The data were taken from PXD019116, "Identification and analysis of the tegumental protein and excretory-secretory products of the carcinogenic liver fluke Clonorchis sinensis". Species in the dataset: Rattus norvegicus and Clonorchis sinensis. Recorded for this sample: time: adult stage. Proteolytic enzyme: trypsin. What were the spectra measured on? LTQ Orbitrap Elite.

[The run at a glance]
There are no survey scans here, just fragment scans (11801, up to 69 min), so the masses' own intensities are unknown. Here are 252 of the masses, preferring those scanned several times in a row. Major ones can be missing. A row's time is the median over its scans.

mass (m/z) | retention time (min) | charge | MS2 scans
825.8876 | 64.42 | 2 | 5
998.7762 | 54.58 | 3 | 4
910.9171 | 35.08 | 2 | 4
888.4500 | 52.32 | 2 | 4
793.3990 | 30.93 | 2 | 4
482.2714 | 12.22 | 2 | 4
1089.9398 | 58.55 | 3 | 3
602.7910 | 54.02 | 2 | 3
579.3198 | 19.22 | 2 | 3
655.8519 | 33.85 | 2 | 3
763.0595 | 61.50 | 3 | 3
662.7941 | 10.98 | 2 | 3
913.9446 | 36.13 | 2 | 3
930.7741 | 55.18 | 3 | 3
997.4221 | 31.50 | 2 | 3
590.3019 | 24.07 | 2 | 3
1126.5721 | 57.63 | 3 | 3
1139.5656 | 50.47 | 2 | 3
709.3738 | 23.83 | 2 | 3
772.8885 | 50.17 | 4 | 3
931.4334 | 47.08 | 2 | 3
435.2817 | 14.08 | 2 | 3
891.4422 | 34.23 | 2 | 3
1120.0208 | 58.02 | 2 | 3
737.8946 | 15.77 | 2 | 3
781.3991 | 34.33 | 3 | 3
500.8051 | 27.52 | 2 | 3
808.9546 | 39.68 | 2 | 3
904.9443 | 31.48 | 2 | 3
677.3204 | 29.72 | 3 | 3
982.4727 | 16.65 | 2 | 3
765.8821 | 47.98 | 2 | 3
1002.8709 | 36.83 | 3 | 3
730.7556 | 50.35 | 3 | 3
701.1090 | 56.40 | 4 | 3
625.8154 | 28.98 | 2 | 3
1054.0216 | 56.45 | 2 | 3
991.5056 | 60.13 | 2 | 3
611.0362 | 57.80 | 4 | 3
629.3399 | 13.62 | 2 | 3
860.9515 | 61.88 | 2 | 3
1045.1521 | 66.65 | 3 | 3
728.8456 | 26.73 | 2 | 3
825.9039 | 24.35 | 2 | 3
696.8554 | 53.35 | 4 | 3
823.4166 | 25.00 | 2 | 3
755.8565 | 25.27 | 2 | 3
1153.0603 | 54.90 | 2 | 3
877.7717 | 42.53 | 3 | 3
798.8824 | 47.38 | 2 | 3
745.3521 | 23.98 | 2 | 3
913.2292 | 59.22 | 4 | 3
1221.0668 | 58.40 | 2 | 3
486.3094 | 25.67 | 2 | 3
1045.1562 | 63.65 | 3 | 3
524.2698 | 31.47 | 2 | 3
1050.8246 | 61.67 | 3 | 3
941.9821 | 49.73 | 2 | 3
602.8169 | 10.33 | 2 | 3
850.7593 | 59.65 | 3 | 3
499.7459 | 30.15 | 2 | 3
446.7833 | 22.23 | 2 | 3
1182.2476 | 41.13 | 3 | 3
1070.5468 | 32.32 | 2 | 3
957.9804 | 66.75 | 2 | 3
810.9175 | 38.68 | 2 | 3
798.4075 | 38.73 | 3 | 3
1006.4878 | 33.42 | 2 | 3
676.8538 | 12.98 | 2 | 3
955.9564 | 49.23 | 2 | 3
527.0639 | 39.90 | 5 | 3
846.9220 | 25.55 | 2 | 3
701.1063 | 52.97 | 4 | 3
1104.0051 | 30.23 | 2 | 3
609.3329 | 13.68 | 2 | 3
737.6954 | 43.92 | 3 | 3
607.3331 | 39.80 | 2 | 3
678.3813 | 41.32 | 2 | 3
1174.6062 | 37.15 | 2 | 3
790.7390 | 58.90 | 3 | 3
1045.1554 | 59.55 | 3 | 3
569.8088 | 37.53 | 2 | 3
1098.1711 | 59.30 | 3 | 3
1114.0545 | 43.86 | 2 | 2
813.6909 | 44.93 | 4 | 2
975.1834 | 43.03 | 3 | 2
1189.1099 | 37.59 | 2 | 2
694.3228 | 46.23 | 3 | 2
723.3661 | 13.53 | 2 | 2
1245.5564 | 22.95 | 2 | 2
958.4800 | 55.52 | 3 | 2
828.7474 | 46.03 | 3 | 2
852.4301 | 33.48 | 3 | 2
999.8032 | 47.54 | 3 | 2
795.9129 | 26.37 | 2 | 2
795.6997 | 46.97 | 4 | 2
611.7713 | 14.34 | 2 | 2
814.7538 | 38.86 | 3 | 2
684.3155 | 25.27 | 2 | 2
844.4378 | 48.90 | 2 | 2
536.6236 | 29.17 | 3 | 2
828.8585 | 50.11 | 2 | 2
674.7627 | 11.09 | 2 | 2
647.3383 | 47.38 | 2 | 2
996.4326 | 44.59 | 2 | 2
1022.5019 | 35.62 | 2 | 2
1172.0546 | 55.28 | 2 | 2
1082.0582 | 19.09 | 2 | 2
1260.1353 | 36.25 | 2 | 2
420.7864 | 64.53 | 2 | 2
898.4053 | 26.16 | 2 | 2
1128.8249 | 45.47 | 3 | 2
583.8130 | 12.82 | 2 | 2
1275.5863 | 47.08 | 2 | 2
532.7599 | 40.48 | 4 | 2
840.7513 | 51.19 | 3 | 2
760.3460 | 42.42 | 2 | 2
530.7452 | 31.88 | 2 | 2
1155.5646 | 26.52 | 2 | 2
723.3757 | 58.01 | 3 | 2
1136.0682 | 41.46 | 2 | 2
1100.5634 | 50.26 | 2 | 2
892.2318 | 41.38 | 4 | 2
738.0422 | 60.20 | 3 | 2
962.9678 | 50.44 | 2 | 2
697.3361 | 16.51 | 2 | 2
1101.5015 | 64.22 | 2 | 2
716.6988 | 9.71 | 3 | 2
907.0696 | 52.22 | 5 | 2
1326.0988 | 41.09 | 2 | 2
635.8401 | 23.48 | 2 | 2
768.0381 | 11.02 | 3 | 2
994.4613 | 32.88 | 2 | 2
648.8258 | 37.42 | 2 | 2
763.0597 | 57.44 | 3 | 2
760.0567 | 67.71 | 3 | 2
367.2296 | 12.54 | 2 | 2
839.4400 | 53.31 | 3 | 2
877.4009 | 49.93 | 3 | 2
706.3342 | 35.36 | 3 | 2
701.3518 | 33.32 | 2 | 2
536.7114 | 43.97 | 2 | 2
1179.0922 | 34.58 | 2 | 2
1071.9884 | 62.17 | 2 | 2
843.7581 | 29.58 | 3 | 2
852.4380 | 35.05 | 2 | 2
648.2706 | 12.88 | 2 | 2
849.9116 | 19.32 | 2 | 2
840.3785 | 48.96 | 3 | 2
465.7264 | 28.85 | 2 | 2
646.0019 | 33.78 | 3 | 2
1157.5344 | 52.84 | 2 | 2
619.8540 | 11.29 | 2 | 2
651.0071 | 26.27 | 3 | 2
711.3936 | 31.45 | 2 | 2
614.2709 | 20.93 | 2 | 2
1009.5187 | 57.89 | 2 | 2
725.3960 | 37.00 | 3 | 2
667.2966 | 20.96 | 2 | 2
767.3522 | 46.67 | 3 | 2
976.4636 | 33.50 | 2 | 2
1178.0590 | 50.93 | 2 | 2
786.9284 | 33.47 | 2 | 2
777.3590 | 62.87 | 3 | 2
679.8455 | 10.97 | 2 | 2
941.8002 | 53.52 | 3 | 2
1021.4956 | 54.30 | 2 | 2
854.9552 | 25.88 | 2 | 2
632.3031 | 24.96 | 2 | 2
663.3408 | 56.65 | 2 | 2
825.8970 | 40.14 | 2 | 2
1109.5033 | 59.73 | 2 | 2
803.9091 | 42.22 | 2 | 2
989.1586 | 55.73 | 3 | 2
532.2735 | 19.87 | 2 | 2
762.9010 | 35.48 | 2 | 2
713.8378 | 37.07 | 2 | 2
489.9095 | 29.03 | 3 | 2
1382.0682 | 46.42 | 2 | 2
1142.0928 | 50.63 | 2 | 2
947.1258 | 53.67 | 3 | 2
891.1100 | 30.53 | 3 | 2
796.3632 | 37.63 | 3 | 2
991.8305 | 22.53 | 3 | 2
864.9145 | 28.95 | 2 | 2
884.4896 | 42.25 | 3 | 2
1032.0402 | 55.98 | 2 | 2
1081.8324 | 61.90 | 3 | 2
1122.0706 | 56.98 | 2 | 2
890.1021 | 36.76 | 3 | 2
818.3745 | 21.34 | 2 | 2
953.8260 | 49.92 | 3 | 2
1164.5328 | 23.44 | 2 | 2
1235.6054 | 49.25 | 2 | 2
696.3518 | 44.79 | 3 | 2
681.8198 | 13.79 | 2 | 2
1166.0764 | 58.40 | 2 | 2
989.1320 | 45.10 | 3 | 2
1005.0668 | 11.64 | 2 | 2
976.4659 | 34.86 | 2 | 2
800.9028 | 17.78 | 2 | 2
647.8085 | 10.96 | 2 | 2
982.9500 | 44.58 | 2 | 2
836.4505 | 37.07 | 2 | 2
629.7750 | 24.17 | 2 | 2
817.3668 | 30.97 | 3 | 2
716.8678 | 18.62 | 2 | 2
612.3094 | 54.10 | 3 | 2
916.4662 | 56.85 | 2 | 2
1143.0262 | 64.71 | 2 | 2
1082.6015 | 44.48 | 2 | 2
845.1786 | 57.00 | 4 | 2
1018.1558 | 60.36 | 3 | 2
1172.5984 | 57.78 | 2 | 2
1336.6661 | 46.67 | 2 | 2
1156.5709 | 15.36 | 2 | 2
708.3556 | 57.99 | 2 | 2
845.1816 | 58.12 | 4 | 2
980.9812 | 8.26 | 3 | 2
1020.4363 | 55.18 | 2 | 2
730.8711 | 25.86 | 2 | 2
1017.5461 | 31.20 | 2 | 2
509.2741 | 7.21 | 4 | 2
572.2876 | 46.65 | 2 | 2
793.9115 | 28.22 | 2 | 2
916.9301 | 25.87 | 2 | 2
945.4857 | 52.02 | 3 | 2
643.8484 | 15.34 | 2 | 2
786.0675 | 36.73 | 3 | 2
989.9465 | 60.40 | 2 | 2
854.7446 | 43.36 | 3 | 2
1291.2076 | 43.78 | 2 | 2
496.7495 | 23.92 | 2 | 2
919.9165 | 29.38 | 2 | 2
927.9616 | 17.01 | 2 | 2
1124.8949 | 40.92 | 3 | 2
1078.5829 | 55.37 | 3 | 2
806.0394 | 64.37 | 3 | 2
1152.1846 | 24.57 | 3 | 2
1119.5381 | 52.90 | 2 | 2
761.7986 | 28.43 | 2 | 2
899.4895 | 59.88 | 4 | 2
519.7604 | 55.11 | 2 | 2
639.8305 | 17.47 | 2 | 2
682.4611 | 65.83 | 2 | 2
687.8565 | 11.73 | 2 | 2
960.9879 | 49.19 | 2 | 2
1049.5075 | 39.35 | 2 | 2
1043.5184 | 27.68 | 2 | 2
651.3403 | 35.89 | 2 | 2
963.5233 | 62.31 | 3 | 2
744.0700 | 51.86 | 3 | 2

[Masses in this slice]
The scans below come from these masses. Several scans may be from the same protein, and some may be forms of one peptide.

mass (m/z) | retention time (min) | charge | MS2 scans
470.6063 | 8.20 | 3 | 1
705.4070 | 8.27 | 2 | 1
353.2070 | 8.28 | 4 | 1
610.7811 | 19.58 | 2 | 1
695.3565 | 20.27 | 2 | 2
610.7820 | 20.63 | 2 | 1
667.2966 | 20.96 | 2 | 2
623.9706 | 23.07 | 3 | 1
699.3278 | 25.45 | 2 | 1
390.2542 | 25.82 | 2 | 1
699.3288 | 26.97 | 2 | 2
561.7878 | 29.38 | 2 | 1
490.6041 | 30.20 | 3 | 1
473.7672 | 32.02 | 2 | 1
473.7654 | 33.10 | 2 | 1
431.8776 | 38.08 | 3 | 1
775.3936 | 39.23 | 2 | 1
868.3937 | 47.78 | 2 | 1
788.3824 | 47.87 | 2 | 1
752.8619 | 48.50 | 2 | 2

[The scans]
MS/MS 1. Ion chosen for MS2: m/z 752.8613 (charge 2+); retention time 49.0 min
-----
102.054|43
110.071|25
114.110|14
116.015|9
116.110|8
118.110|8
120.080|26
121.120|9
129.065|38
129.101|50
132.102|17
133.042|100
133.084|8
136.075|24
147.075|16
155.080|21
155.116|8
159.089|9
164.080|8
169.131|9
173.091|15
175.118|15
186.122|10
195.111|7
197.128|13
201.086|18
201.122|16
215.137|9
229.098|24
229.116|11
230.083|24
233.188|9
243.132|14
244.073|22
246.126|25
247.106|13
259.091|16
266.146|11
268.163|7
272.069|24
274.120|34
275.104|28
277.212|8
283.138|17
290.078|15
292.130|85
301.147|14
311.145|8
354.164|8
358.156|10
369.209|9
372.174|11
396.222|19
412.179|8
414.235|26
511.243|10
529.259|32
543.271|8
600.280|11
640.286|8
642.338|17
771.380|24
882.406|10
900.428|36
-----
Best candidate: DGKLDLEELAEC(cam)L
Certainty: 99%
Protein: Uncharacterized protein (CLF_104621, G7YNX5)
Annotated peaks: 132.102 (y1), 292.130 (y2), 301.147 (b3), 414.235 (b4), 529.259 (b5), 642.338 (b6), 771.380 (b7), 900.428 (b8), 274.120 (y2-H2O), 283.138 (b3-H2O), 396.222 (b4-H2O), 511.243 (b5-H2O), 882.406 (b8-H2O), 354.164 (int LEE-H2O), 358.156 (int DLE), 372.174 (int LEE), 102.054 (imm(E)), 133.042 (imm(C(cam)))

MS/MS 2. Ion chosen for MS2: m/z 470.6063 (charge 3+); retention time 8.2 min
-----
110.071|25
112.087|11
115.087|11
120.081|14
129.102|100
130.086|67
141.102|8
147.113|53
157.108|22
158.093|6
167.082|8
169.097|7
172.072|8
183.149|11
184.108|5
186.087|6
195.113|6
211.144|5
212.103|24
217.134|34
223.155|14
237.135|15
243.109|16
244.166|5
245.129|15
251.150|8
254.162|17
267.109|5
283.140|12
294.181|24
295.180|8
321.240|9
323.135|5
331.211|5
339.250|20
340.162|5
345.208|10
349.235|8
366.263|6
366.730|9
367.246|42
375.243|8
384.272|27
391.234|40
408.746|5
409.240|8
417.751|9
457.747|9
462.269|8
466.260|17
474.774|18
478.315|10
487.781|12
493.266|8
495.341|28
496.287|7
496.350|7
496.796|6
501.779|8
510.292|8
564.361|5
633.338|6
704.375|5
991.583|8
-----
Best candidate: RPIKPNAGNAPFK
Certainty: 99%
Protein: Calponin (CLF_102832, H2KPZ5)
Annotated peaks: 147.113 (y1), 294.181 (y2), 391.234 (y3), 462.269 (y4), 633.338 (y6), 704.375 (y7), 254.162 (b2), 367.246 (b3), 495.341 (b4), 417.751 (b8^2+), 474.774 (b9^2+), 510.292 (b10^2+), 129.102 (y1-H2O), 130.086 (y1-NH3), 237.135 (b2-NH3), 349.235 (b3-H2O), 478.315 (b4-NH3), 345.208 (b6-NH3^2+), 408.746 (b8-H2O^2+), 409.240 (b8-NH3^2+), 466.260 (b9-NH3^2+), 501.779 (b10-NH3^2+), 339.250 (a3), 141.102 (int AP-CO), 158.093 (int NA-CO), 169.097 (int AP), 172.072 (int GN), 183.149 (int PI-CO), 184.108 (int PN-CO), 186.087 (int NA), 211.144 (int PI), 212.103 (int PN), 217.134 (int PF-CO), 243.109 (int NAG), 245.129 (int PF), 283.140 (int PNA), 340.162 (int PNAG), 112.087 (imm(R-NH3)), 120.081 (imm(F))

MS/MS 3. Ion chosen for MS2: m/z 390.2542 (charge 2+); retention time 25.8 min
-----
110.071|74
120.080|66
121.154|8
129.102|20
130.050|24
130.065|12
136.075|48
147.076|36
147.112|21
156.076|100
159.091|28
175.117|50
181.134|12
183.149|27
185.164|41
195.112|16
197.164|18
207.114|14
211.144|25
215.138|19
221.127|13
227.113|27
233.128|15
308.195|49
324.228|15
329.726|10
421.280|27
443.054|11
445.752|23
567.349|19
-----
Best candidate: none found

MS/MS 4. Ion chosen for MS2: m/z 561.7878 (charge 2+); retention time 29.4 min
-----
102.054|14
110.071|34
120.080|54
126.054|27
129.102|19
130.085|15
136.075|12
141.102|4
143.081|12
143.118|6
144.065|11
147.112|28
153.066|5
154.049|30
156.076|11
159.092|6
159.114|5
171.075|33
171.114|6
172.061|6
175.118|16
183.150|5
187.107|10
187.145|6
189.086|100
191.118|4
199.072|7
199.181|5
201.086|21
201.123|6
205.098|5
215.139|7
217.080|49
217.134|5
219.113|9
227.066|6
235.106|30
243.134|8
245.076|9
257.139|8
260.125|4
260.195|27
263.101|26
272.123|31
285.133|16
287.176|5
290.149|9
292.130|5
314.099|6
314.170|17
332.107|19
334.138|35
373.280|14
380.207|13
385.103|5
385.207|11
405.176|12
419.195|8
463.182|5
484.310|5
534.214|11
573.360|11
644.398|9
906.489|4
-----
Best candidate: SEDFAAELLK
Certainty: 99%
Protein: Inorganic pyrophosphatase (CSKR_106142, A0A8T1M7J5)
Annotated peaks: 147.112 (y1), 260.195 (y2), 373.280 (y3), 573.360 (y5), 644.398 (y6), 906.489 (y8), 217.080 (b2), 332.107 (b3), 129.102 (y1-H2O), 130.085 (y1-NH3), 484.310 (y4-H2O), 199.072 (b2-H2O), 314.099 (b3-H2O), 189.086 (a2), 272.123 (int AAE), 290.149 (int FAA), 314.170 (int AEL), 334.138 (int DFA), 385.207 (int AAEL), 405.176 (int DFAA), 463.182 (int EDFA), 102.054 (imm(E)), 120.080 (imm(F))

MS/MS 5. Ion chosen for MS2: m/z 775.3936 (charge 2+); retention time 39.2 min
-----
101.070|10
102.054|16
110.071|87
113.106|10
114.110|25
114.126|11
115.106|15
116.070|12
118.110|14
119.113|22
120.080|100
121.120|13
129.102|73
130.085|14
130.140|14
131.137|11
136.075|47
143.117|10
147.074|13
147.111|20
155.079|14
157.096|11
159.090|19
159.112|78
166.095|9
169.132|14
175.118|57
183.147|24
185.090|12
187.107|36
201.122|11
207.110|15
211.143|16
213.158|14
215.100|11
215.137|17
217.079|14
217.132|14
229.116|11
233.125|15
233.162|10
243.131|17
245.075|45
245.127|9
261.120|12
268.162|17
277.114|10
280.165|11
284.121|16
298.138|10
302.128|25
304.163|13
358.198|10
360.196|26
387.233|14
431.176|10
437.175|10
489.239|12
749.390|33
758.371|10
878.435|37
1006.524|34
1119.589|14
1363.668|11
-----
Best candidate: SVDELKEFLEQGR
Certainty: 99%
Protein: Uncharacterized protein (CLF_104621, G7YNX5)
Annotated peaks: 175.118 (y1), 360.196 (y3), 489.239 (y4), 749.390 (y6), 878.435 (y7), 1006.524 (y8), 1363.668 (y11), 187.107 (b2), 302.128 (b3), 431.176 (b4), 284.121 (b3-H2O), 159.112 (a2), 101.070 (imm(Q)), 102.054 (imm(E)), 120.080 (imm(F))

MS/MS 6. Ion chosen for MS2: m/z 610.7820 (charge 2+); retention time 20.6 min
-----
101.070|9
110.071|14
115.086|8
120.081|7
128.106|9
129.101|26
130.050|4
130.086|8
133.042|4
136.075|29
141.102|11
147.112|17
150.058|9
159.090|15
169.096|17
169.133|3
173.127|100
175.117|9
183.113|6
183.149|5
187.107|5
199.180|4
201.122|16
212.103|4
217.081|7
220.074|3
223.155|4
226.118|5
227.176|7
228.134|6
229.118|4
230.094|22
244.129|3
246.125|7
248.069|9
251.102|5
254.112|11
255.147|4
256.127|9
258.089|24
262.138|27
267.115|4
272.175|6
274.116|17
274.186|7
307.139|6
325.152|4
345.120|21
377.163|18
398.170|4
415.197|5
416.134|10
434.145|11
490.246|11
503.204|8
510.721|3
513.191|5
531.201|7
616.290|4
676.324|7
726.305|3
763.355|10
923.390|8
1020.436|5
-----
Best candidate: TVPC(cam)SWLDDK
Certainty: 99%
Protein: Peptidyl-prolyl cis-trans isomerase (CSKR_203692, A0A8T1N0B2)
Annotated peaks: 147.112 (y1), 262.138 (y2), 377.163 (y3), 490.246 (y4), 676.324 (y5), 763.355 (y6), 923.390 (y7), 1020.436 (y8), 510.721 (y8^2+), 201.122 (b2), 129.101 (y1-H2O), 130.086 (y1-NH3), 244.129 (y2-H2O), 183.113 (b2-H2O), 173.127 (a2), 345.120 (int PC(cam)S), 415.197 (int WLD), 416.134 (int C(cam)SW-H2O), 434.145 (int C(cam)SW), 531.201 (int PC(cam)SW), 133.042 (imm(C(cam))), 159.090 (imm(W))

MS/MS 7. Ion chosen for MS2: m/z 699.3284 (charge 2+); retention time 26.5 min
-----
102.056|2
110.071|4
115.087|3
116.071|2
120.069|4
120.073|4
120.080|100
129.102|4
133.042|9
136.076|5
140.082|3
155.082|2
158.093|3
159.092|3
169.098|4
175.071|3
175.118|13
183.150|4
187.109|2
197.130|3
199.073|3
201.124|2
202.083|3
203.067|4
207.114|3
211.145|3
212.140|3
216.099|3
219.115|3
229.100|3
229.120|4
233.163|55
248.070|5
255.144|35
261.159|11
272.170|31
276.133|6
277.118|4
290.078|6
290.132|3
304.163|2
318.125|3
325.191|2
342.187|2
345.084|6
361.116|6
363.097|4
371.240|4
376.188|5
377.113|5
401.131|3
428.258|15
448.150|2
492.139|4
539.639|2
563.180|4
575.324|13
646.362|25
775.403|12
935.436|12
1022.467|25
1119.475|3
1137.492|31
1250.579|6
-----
Best candidate: FLDSC(cam)EAFGVPR
Certainty: 99%
Protein: Calponin (CLF_102832, H2KPZ5)
Annotated peaks: 175.118 (y1), 272.170 (y2), 371.240 (y3), 428.258 (y4), 575.324 (y5), 646.362 (y6), 775.403 (y7), 935.436 (y8), 1022.467 (y9), 1137.492 (y10), 1250.579 (y11), 261.159 (b2), 376.188 (b3), 158.093 (y1-NH3), 255.144 (y2-NH3), 1119.475 (y10-H2O), 233.163 (a2), 175.071 (int DS-CO), 203.067 (int DS), 248.070 (int SC(cam)), 276.133 (int AFG), 290.078 (int C(cam)E), 304.163 (int FGV), 345.084 (int DSC(cam)-H2O), 361.116 (int C(cam)EA), 363.097 (int DSC(cam)), 377.113 (int SC(cam)E), 448.150 (int SC(cam)EA), 492.139 (int DSC(cam)E), 102.056 (imm(E)), 120.080 (imm(F)), 133.042 (imm(C(cam)))

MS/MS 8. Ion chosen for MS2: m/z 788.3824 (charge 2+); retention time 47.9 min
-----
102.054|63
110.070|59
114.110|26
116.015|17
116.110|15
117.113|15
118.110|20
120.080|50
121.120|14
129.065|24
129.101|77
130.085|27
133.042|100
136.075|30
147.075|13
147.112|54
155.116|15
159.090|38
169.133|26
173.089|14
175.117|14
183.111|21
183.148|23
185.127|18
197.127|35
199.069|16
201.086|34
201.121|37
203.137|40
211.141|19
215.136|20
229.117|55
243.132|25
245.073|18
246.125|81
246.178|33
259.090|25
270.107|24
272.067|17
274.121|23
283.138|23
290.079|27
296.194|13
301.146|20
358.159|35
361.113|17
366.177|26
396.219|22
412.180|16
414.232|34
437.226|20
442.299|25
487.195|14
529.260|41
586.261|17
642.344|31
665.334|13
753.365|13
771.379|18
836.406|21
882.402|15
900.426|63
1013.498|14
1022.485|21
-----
Relative to scan 1, the neutral mass is about 71.04 Da heavier. Recurring here: that scan's b3, b4, b5, b6, b7 and b8. Shifted by that mass: scan 1's y1 to 203.137 (y2 here).
Best candidate: DGKLDLEELAEC(cam)LA
Certainty: 99%
Protein: Uncharacterized protein (CLF_104621, G7YNX5)
Annotated peaks: 203.137 (y2), 301.146 (b3), 414.232 (b4), 529.260 (b5), 642.344 (b6), 771.379 (b7), 900.426 (b8), 1013.498 (b9), 185.127 (y2-H2O), 283.138 (b3-H2O), 396.219 (b4-H2O), 753.365 (b7-H2O), 882.402 (b8-H2O), 102.054 (imm(E)), 133.042 (imm(C(cam)))

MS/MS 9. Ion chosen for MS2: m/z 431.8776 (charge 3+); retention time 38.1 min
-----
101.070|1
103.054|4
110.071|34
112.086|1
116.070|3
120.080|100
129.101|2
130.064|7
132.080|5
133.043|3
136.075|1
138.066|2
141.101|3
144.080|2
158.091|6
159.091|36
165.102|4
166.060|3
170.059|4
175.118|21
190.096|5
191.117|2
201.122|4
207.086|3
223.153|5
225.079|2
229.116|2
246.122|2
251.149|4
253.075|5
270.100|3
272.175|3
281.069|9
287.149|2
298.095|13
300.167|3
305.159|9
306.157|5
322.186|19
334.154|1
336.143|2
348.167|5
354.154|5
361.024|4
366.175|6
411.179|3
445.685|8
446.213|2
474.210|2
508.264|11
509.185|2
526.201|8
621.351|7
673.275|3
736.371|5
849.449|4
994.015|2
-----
Best candidate: FC(cam)HLDLWFR
Certainty: 99%
Protein: Defective in cullin neddylation protein (CLF_100186, G7Y2V9)
Annotated peaks: 175.118 (y1), 322.186 (y2), 508.264 (y3), 621.351 (y4), 736.371 (y5), 849.449 (y6), 673.275 (b5), 158.091 (y1-NH3), 305.159 (y2-NH3), 246.122 (y3-NH3^2+), 201.122 (int LD-CO), 223.153 (int HL-CO), 229.116 (int LD), 251.149 (int HL), 270.100 (int C(cam)H-CO), 272.175 (int LW-CO), 298.095 (int C(cam)H), 300.167 (int LW), 306.157 (int WF-CO), 334.154 (int WF), 366.175 (int HLD), 411.179 (int C(cam)HL), 110.071 (imm(H)), 112.086 (imm(R-NH3)), 120.080 (imm(F)), 133.043 (imm(C(cam))), 159.091 (imm(W))

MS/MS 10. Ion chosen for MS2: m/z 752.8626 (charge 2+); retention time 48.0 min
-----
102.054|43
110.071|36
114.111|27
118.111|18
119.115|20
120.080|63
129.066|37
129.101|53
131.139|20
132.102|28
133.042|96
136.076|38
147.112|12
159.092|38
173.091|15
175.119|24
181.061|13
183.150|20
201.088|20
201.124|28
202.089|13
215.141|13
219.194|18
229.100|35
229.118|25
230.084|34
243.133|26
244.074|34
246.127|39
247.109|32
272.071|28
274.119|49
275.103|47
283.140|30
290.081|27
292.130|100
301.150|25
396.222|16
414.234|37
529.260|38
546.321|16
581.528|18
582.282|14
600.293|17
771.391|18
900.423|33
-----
The same precursor as scan 1. The peaks in common include scan 1's b3, b4, b5, b7, b8, y1 and y2.
Best candidate: DGKLDLEELAEC(cam)L
Certainty: 99%
Protein: Uncharacterized protein (CLF_104621, G7YNX5)
Annotated peaks: 132.102 (y1), 292.130 (y2), 301.150 (b3), 414.234 (b4), 529.260 (b5), 771.391 (b7), 900.423 (b8), 274.119 (y2-H2O), 283.140 (b3-H2O), 396.222 (b4-H2O), 102.054 (imm(E)), 133.042 (imm(C(cam)))

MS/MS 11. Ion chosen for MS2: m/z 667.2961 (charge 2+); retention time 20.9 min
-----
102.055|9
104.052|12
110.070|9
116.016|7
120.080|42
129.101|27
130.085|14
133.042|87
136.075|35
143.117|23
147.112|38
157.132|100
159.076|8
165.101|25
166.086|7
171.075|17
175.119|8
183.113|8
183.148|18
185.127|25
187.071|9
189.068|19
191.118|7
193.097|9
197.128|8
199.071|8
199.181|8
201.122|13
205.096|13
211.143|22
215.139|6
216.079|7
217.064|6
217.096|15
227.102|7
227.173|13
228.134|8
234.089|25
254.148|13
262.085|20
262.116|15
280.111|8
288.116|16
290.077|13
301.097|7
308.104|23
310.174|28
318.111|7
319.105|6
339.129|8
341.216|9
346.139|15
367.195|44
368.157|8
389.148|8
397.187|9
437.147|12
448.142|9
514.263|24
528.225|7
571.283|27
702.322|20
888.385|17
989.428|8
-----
Best candidate: ALC(cam)TGEMGFGYK
Certainty: 99%
Protein: Peptidyl-prolyl cis-trans isomerase (CSKR_203692, A0A8T1N0B2)
Annotated peaks: 147.112 (y1), 310.174 (y2), 367.195 (y3), 514.263 (y4), 571.283 (y5), 702.322 (y6), 888.385 (y8), 989.428 (y9), 185.127 (b2), 129.101 (y1-H2O), 130.085 (y1-NH3), 157.132 (a2), 262.116 (int GFG), 288.116 (int TGE), 301.097 (int C(cam)TG-H2O), 318.111 (int GEM), 319.105 (int C(cam)TG), 368.157 (int FGY), 102.055 (imm(E)), 104.052 (imm(M)), 120.080 (imm(F)), 133.042 (imm(C(cam))), 136.075 (imm(Y))

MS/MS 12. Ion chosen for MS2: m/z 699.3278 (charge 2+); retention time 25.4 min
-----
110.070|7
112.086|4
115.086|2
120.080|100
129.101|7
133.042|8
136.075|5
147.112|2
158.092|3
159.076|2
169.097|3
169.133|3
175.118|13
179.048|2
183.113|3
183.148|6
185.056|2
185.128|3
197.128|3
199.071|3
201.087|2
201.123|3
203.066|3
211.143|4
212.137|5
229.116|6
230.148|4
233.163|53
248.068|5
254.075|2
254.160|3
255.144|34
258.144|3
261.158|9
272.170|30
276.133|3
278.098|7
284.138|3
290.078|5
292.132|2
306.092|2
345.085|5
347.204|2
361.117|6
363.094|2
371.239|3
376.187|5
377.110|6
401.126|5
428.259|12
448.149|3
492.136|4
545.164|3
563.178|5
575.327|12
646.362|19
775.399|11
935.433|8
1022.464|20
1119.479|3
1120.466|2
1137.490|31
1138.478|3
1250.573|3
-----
Same precursor as scan 7. Shared peaks include that scan's y4, y5, y6, y7, y8, y9, y10 and y11.
Best candidate: FLDSC(cam)EAFGVPR
Certainty: 99%
Protein: Calponin (CLF_102832, H2KPZ5)
Annotated peaks: 175.118 (y1), 272.170 (y2), 371.239 (y3), 428.259 (y4), 575.327 (y5), 646.362 (y6), 775.399 (y7), 935.433 (y8), 1022.464 (y9), 1137.490 (y10), 1250.573 (y11), 261.158 (b2), 376.187 (b3), 158.092 (y1-NH3), 254.160 (y2-H2O), 255.144 (y2-NH3), 1119.479 (y10-H2O), 1120.466 (y10-NH3), 233.163 (a2), 169.133 (int VP-CO), 185.056 (int DS-H2O), 197.128 (int VP), 201.087 (int EA), 201.123 (int LD-CO), 203.066 (int DS), 229.116 (int LD), 248.068 (int SC(cam)), 276.133 (int AFG), 290.078 (int C(cam)E), 345.085 (int DSC(cam)-H2O), 361.117 (int C(cam)EA), 363.094 (int DSC(cam)), 377.110 (int SC(cam)E), 448.149 (int SC(cam)EA), 492.136 (int DSC(cam)E), 112.086 (imm(R-NH3)), 120.080 (imm(F)), 133.042 (imm(C(cam)))

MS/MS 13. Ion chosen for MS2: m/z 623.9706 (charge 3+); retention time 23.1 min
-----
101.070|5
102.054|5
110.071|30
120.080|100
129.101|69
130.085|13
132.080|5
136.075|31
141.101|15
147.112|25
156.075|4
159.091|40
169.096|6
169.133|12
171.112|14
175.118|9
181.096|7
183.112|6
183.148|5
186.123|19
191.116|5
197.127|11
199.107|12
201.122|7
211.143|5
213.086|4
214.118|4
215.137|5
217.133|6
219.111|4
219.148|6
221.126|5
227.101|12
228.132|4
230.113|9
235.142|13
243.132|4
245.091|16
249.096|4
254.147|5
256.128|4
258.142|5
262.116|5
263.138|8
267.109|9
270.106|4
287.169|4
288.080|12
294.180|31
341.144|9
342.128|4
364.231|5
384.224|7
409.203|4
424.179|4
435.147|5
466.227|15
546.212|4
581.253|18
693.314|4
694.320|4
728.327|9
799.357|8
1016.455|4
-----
Best candidate: VPTGKPENTFAFN(deam)GDFK
Certainty: 99%
Protein: Inorganic pyrophosphatase (CSKR_106142, A0A8T1M7J5)
Annotated peaks: 147.112 (y1), 294.180 (y2), 409.203 (y3), 466.227 (y4), 581.253 (y5), 728.327 (y6), 799.357 (y7), 197.127 (b2), 129.101 (y1-H2O), 130.085 (y1-NH3), 169.133 (a2), 256.128 (int PTG), 287.169 (int TGK), 288.080 (int N(deam)GD), 341.144 (int PEN), 384.224 (int PTGK), 435.147 (int FN(deam)GD), 102.054 (imm(E)), 120.080 (imm(F))

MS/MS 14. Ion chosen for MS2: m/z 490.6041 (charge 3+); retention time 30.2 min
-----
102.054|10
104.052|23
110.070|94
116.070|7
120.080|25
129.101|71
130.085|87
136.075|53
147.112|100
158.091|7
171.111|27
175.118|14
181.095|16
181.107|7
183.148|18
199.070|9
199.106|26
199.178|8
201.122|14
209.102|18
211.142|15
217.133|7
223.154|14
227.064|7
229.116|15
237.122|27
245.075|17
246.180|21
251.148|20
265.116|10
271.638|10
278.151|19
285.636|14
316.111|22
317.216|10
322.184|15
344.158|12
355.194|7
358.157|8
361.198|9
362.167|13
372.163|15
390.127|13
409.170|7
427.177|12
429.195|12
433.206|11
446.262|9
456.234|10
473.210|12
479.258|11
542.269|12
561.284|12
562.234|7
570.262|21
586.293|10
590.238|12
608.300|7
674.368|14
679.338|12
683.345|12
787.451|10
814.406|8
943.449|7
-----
Best candidate: LPTYAHLIDEAVK
Certainty: 99%
Protein: Transaldolase (CLF_106015, G7YEJ9)
Annotated peaks: 147.112 (y1), 246.180 (y2), 317.216 (y3), 446.262 (y4), 561.284 (y5), 674.368 (y6), 787.451 (y7), 211.142 (b2), 683.345 (b6), 129.101 (y1-H2O), 130.085 (y1-NH3), 183.148 (a2), 316.111 (int DEA), 322.184 (int AHL), 344.158 (int PTY-H2O), 358.157 (int IDE), 362.167 (int PTY), 372.163 (int YAH), 429.195 (int IDEA), 433.206 (int PTYA), 473.210 (int TYAH), 479.258 (int HLID), 570.262 (int PTYAH), 102.054 (imm(E)), 110.070 (imm(H)), 136.075 (imm(Y))

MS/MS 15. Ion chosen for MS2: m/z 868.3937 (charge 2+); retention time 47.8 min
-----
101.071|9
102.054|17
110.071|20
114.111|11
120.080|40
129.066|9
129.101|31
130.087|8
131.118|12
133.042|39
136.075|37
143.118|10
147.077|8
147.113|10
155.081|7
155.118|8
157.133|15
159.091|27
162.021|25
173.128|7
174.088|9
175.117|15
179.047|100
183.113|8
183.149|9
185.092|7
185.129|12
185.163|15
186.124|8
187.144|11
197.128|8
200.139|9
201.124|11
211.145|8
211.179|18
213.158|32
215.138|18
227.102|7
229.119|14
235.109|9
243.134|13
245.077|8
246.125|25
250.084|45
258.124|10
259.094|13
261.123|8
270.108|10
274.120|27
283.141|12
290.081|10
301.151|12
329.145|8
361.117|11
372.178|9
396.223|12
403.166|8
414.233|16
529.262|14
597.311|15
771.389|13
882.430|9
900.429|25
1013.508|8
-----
Compared with scan 8, this peptide measures about 160.02 Da heavier. Shared peaks include that scan's b3, b4, b5, b7, b8 and b9.
Best candidate: DGKLDLEELAEC(cam)LAC(cam)
Certainty: 99%
Protein: Uncharacterized protein (CLF_104621, G7YNX5)
Annotated peaks: 179.047 (y1), 250.084 (y2), 301.151 (b3), 414.233 (b4), 529.262 (b5), 771.389 (b7), 900.429 (b8), 1013.508 (b9), 283.141 (b3-H2O), 396.223 (b4-H2O), 882.430 (b8-H2O), 361.117 (int AEC(cam)), 372.178 (int LEE), 403.166 (int EC(cam)L), 102.054 (imm(E)), 133.042 (imm(C(cam)))

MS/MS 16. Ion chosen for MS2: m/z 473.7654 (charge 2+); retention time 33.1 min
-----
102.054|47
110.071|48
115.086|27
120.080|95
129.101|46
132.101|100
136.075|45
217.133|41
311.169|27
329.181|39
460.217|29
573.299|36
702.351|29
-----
Best candidate: KAEMLELL
Certainty: 99%
Protein: Uncharacterized protein (CLF_104621, G7YNX5)
Annotated peaks: 132.101 (y1), 329.181 (b3), 460.217 (b4), 573.299 (b5), 702.351 (b6), 311.169 (b3-H2O), 102.054 (imm(E))

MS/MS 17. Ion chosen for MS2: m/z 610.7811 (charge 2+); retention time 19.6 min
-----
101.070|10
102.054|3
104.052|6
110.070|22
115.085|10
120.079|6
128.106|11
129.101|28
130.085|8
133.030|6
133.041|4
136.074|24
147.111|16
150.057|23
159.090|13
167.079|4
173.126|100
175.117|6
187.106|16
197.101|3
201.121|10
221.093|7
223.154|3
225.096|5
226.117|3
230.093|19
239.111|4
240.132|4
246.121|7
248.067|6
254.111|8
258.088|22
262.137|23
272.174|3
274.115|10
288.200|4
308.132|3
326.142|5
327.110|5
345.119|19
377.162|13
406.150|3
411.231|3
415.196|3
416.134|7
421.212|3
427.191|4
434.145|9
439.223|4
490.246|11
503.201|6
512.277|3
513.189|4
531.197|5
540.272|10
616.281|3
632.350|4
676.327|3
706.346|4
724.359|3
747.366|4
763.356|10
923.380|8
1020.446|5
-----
Same precursor as scan 6. Recurring here: that scan's b2, y1, y2, y3, y4, y5, y6 and y7.
Best candidate: TVPC(cam)SWLDDK
Certainty: 99%
Protein: Peptidyl-prolyl cis-trans isomerase (CSKR_203692, A0A8T1N0B2)
Annotated peaks: 147.111 (y1), 262.137 (y2), 377.162 (y3), 490.246 (y4), 676.327 (y5), 763.356 (y6), 923.380 (y7), 201.121 (b2), 129.101 (y1-H2O), 130.085 (y1-NH3), 173.126 (a2), 327.110 (int PC(cam)S-H2O), 345.119 (int PC(cam)S), 415.196 (int WLD), 416.134 (int C(cam)SW-H2O), 434.145 (int C(cam)SW), 531.197 (int PC(cam)SW), 133.041 (imm(C(cam))), 159.090 (imm(W))

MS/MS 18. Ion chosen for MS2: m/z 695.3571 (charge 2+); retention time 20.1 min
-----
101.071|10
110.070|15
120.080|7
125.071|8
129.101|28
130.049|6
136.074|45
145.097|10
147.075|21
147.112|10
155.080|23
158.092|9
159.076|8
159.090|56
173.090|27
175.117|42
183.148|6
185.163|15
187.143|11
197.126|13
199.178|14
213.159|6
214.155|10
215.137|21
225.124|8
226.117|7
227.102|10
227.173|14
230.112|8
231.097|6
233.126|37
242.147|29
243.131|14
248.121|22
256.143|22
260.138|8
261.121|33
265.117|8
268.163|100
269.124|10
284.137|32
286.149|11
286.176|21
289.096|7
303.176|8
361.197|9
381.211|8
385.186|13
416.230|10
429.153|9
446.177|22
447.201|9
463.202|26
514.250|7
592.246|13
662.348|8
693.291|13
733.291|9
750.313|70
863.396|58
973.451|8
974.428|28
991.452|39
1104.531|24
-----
Best candidate: ATLLQLGTEC(cam)QR
Certainty: 99%
Protein: Calponin (CLF_102832, H2KPZ5)
Annotated peaks: 175.117 (y1), 303.176 (y2), 463.202 (y3), 592.246 (y4), 693.291 (y5), 750.313 (y6), 863.396 (y7), 991.452 (y8), 1104.531 (y9), 173.090 (b2), 286.176 (b3), 158.092 (y1-NH3), 286.149 (y2-NH3), 446.177 (y3-NH3), 733.291 (y6-NH3), 973.451 (y8-H2O), 974.428 (y8-NH3), 155.080 (b2-H2O), 268.163 (b3-H2O), 145.097 (a2), 159.076 (int GT), 187.143 (int TL-CO), 197.126 (int TL-H2O), 199.178 (int LL-CO), 214.155 (int LQ-CO), 215.137 (int TL), 227.173 (int LL), 231.097 (int TE), 242.147 (int LQ), 101.071 (imm(Q))

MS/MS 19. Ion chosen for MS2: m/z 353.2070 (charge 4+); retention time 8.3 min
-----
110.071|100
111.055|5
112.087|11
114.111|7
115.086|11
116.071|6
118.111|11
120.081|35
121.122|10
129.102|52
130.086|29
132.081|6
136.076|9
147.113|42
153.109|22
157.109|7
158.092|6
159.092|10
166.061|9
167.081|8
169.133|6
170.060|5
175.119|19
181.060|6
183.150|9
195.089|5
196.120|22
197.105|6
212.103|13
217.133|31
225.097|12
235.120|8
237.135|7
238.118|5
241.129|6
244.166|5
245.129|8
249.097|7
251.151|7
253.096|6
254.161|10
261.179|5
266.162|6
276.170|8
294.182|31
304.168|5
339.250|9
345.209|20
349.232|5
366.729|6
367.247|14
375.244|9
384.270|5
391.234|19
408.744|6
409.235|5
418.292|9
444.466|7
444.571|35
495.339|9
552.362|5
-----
Same neutral mass as scan 2, in a different charge state and at about the same time. Recurring here: that scan's b2, b3, b4, y1, y2 and y3.
Best candidate: RPIKPNAGNAPFK
Certainty: 99%
Protein: Calponin (CLF_102832, H2KPZ5)
Annotated peaks: 147.113 (y1), 294.182 (y2), 391.234 (y3), 196.120 (y3^2+), 254.161 (b2), 367.247 (b3), 495.339 (b4), 129.102 (y1-H2O), 130.086 (y1-NH3), 276.170 (y2-H2O), 237.135 (b2-NH3), 349.232 (b3-H2O), 175.119 (b3-H2O^2+), 345.209 (b6-NH3^2+), 408.744 (b8-H2O^2+), 409.235 (b8-NH3^2+), 339.250 (a3), 112.087 (imm(R-NH3)), 120.081 (imm(F))

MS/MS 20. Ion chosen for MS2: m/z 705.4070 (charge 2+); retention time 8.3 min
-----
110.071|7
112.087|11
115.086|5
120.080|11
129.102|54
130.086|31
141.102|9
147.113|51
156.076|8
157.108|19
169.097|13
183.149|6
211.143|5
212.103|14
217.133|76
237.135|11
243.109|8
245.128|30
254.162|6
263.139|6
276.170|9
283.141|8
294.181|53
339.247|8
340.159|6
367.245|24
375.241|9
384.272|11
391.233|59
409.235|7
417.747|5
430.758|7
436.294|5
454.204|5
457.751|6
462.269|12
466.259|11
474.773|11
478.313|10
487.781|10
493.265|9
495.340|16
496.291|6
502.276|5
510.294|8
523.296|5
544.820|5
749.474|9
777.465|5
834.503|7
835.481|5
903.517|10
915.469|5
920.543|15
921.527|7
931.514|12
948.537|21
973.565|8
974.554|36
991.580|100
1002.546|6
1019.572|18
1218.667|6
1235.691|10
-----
Same neutral mass as scan 19, in a different charge state and at about the same time. Recurring here: that scan's b2, b3, b4, y1, y2 and y3.
Best candidate: RPIKPNAGNAPFK
Certainty: 99%
Protein: Calponin (CLF_102832, H2KPZ5)
Annotated peaks: 147.113 (y1), 294.181 (y2), 391.233 (y3), 462.269 (y4), 915.469 (y9), 254.162 (b2), 367.245 (b3), 495.340 (b4), 777.465 (b7), 417.747 (b8^2+), 948.537 (b9), 474.773 (b9^2+), 1019.572 (b10), 510.294 (b10^2+), 129.102 (y1-H2O), 130.086 (y1-NH3), 276.170 (y2-H2O), 237.135 (b2-NH3), 478.313 (b4-NH3), 409.235 (b8-NH3^2+), 931.514 (b9-NH3), 466.259 (b9-NH3^2+), 1002.546 (b10-NH3), 339.247 (a3), 749.474 (a7), 920.543 (a9), 991.580 (a10), 141.102 (int AP-CO), 169.097 (int AP), 183.149 (int PI-CO), 211.143 (int PI), 212.103 (int PN), 217.133 (int PF-CO), 243.109 (int NAG), 245.128 (int PF), 283.141 (int PNA), 340.159 (int PNAG), 436.294 (int PIKP), 454.204 (int PNAGN), 112.087 (imm(R-NH3)), 120.080 (imm(F))

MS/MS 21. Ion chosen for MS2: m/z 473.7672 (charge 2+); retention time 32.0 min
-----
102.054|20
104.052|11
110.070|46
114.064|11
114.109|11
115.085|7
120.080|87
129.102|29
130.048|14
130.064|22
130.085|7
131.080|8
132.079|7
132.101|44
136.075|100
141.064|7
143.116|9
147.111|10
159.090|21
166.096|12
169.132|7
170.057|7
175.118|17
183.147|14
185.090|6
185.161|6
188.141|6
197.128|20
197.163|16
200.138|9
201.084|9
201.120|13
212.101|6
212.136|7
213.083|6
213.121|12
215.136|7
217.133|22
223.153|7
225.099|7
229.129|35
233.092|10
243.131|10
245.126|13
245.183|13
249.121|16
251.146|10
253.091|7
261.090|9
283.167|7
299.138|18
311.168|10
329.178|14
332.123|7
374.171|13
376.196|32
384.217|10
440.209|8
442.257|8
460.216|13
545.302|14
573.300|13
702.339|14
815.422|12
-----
The same precursor as scan 16. The peaks in common include scan 16's b3, b4, b5, b6 and y1.
Best candidate: KAEMLELL
Certainty: 99%
Protein: Uncharacterized protein (CLF_104621, G7YNX5)
Annotated peaks: 132.101 (y1), 245.183 (y2), 200.138 (b2), 329.178 (b3), 460.216 (b4), 573.300 (b5), 702.339 (b6), 815.422 (b7), 311.168 (b3-H2O), 545.302 (a5), 102.054 (imm(E)), 104.052 (imm(M))

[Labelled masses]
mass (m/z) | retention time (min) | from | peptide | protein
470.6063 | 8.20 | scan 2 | RPIKPNAGNAPFK | Calponin (H2KPZ5)
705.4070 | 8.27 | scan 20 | RPIKPNAGNAPFK | Calponin (H2KPZ5)
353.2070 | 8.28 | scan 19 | RPIKPNAGNAPFK | Calponin (H2KPZ5)
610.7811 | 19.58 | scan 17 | TVPC(cam)SWLDDK | Peptidyl-prolyl cis-trans isomerase (A0A8T1N0B2)
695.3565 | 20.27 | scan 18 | ATLLQLGTEC(cam)QR | Calponin (H2KPZ5)
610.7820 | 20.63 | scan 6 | TVPC(cam)SWLDDK | Peptidyl-prolyl cis-trans isomerase (A0A8T1N0B2)
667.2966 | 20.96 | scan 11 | ALC(cam)TGEMGFGYK | Peptidyl-prolyl cis-trans isomerase (A0A8T1N0B2)
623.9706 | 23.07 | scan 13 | VPTGKPENTFAFN(deam)GDFK | Inorganic pyrophosphatase (A0A8T1M7J5)
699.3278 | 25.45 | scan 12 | FLDSC(cam)EAFGVPR | Calponin (H2KPZ5)
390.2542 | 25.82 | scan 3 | unknown | -
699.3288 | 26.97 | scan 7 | FLDSC(cam)EAFGVPR | Calponin (H2KPZ5)
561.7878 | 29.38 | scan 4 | SEDFAAELLK | Inorganic pyrophosphatase (A0A8T1M7J5)
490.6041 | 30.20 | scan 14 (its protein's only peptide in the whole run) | LPTYAHLIDEAVK | Transaldolase (G7YEJ9) (rests on one peptide)
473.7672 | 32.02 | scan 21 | KAEMLELL | Uncharacterized protein (G7YNX5)
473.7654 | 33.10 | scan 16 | KAEMLELL | Uncharacterized protein (G7YNX5)
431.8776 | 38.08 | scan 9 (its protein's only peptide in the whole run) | FC(cam)HLDLWFR | Defective in cullin neddylation protein (G7Y2V9) (rests on one peptide)
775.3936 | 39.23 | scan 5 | SVDELKEFLEQGR | Uncharacterized protein (G7YNX5)
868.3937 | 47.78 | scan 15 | DGKLDLEELAEC(cam)LAC(cam) | Uncharacterized protein (G7YNX5)
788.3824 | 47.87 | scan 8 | DGKLDLEELAEC(cam)LA | Uncharacterized protein (G7YNX5)
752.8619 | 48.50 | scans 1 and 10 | DGKLDLEELAEC(cam)L | Uncharacterized protein (G7YNX5)

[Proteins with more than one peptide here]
- Scans 1, 5, 8, 10, 15, 16 and 21: 5 peptides of Uncharacterized protein (CLF_104621, G7YNX5). These scans cover residues 7-14, 26-38 and 59-73 of its 74 residues.
- Scans 2, 7, 12, 18, 19 and 20: 3 peptides of Calponin (CLF_102832, H2KPZ5). These scans cover residues 82-94, 102-113 and 133-144 of its 361 residues.
- Scans 4 and 13: 2 peptides of Inorganic pyrophosphatase (CSKR_106142, A0A8T1M7J5). These scans cover residues 213-229 and 274-283 of its 308 residues.
- Scans 6, 11 and 17: 2 peptides of Peptidyl-prolyl cis-trans isomerase (CSKR_203692, A0A8T1N0B2). These scans cover residues 36-47 and 114-123 of its 162 residues.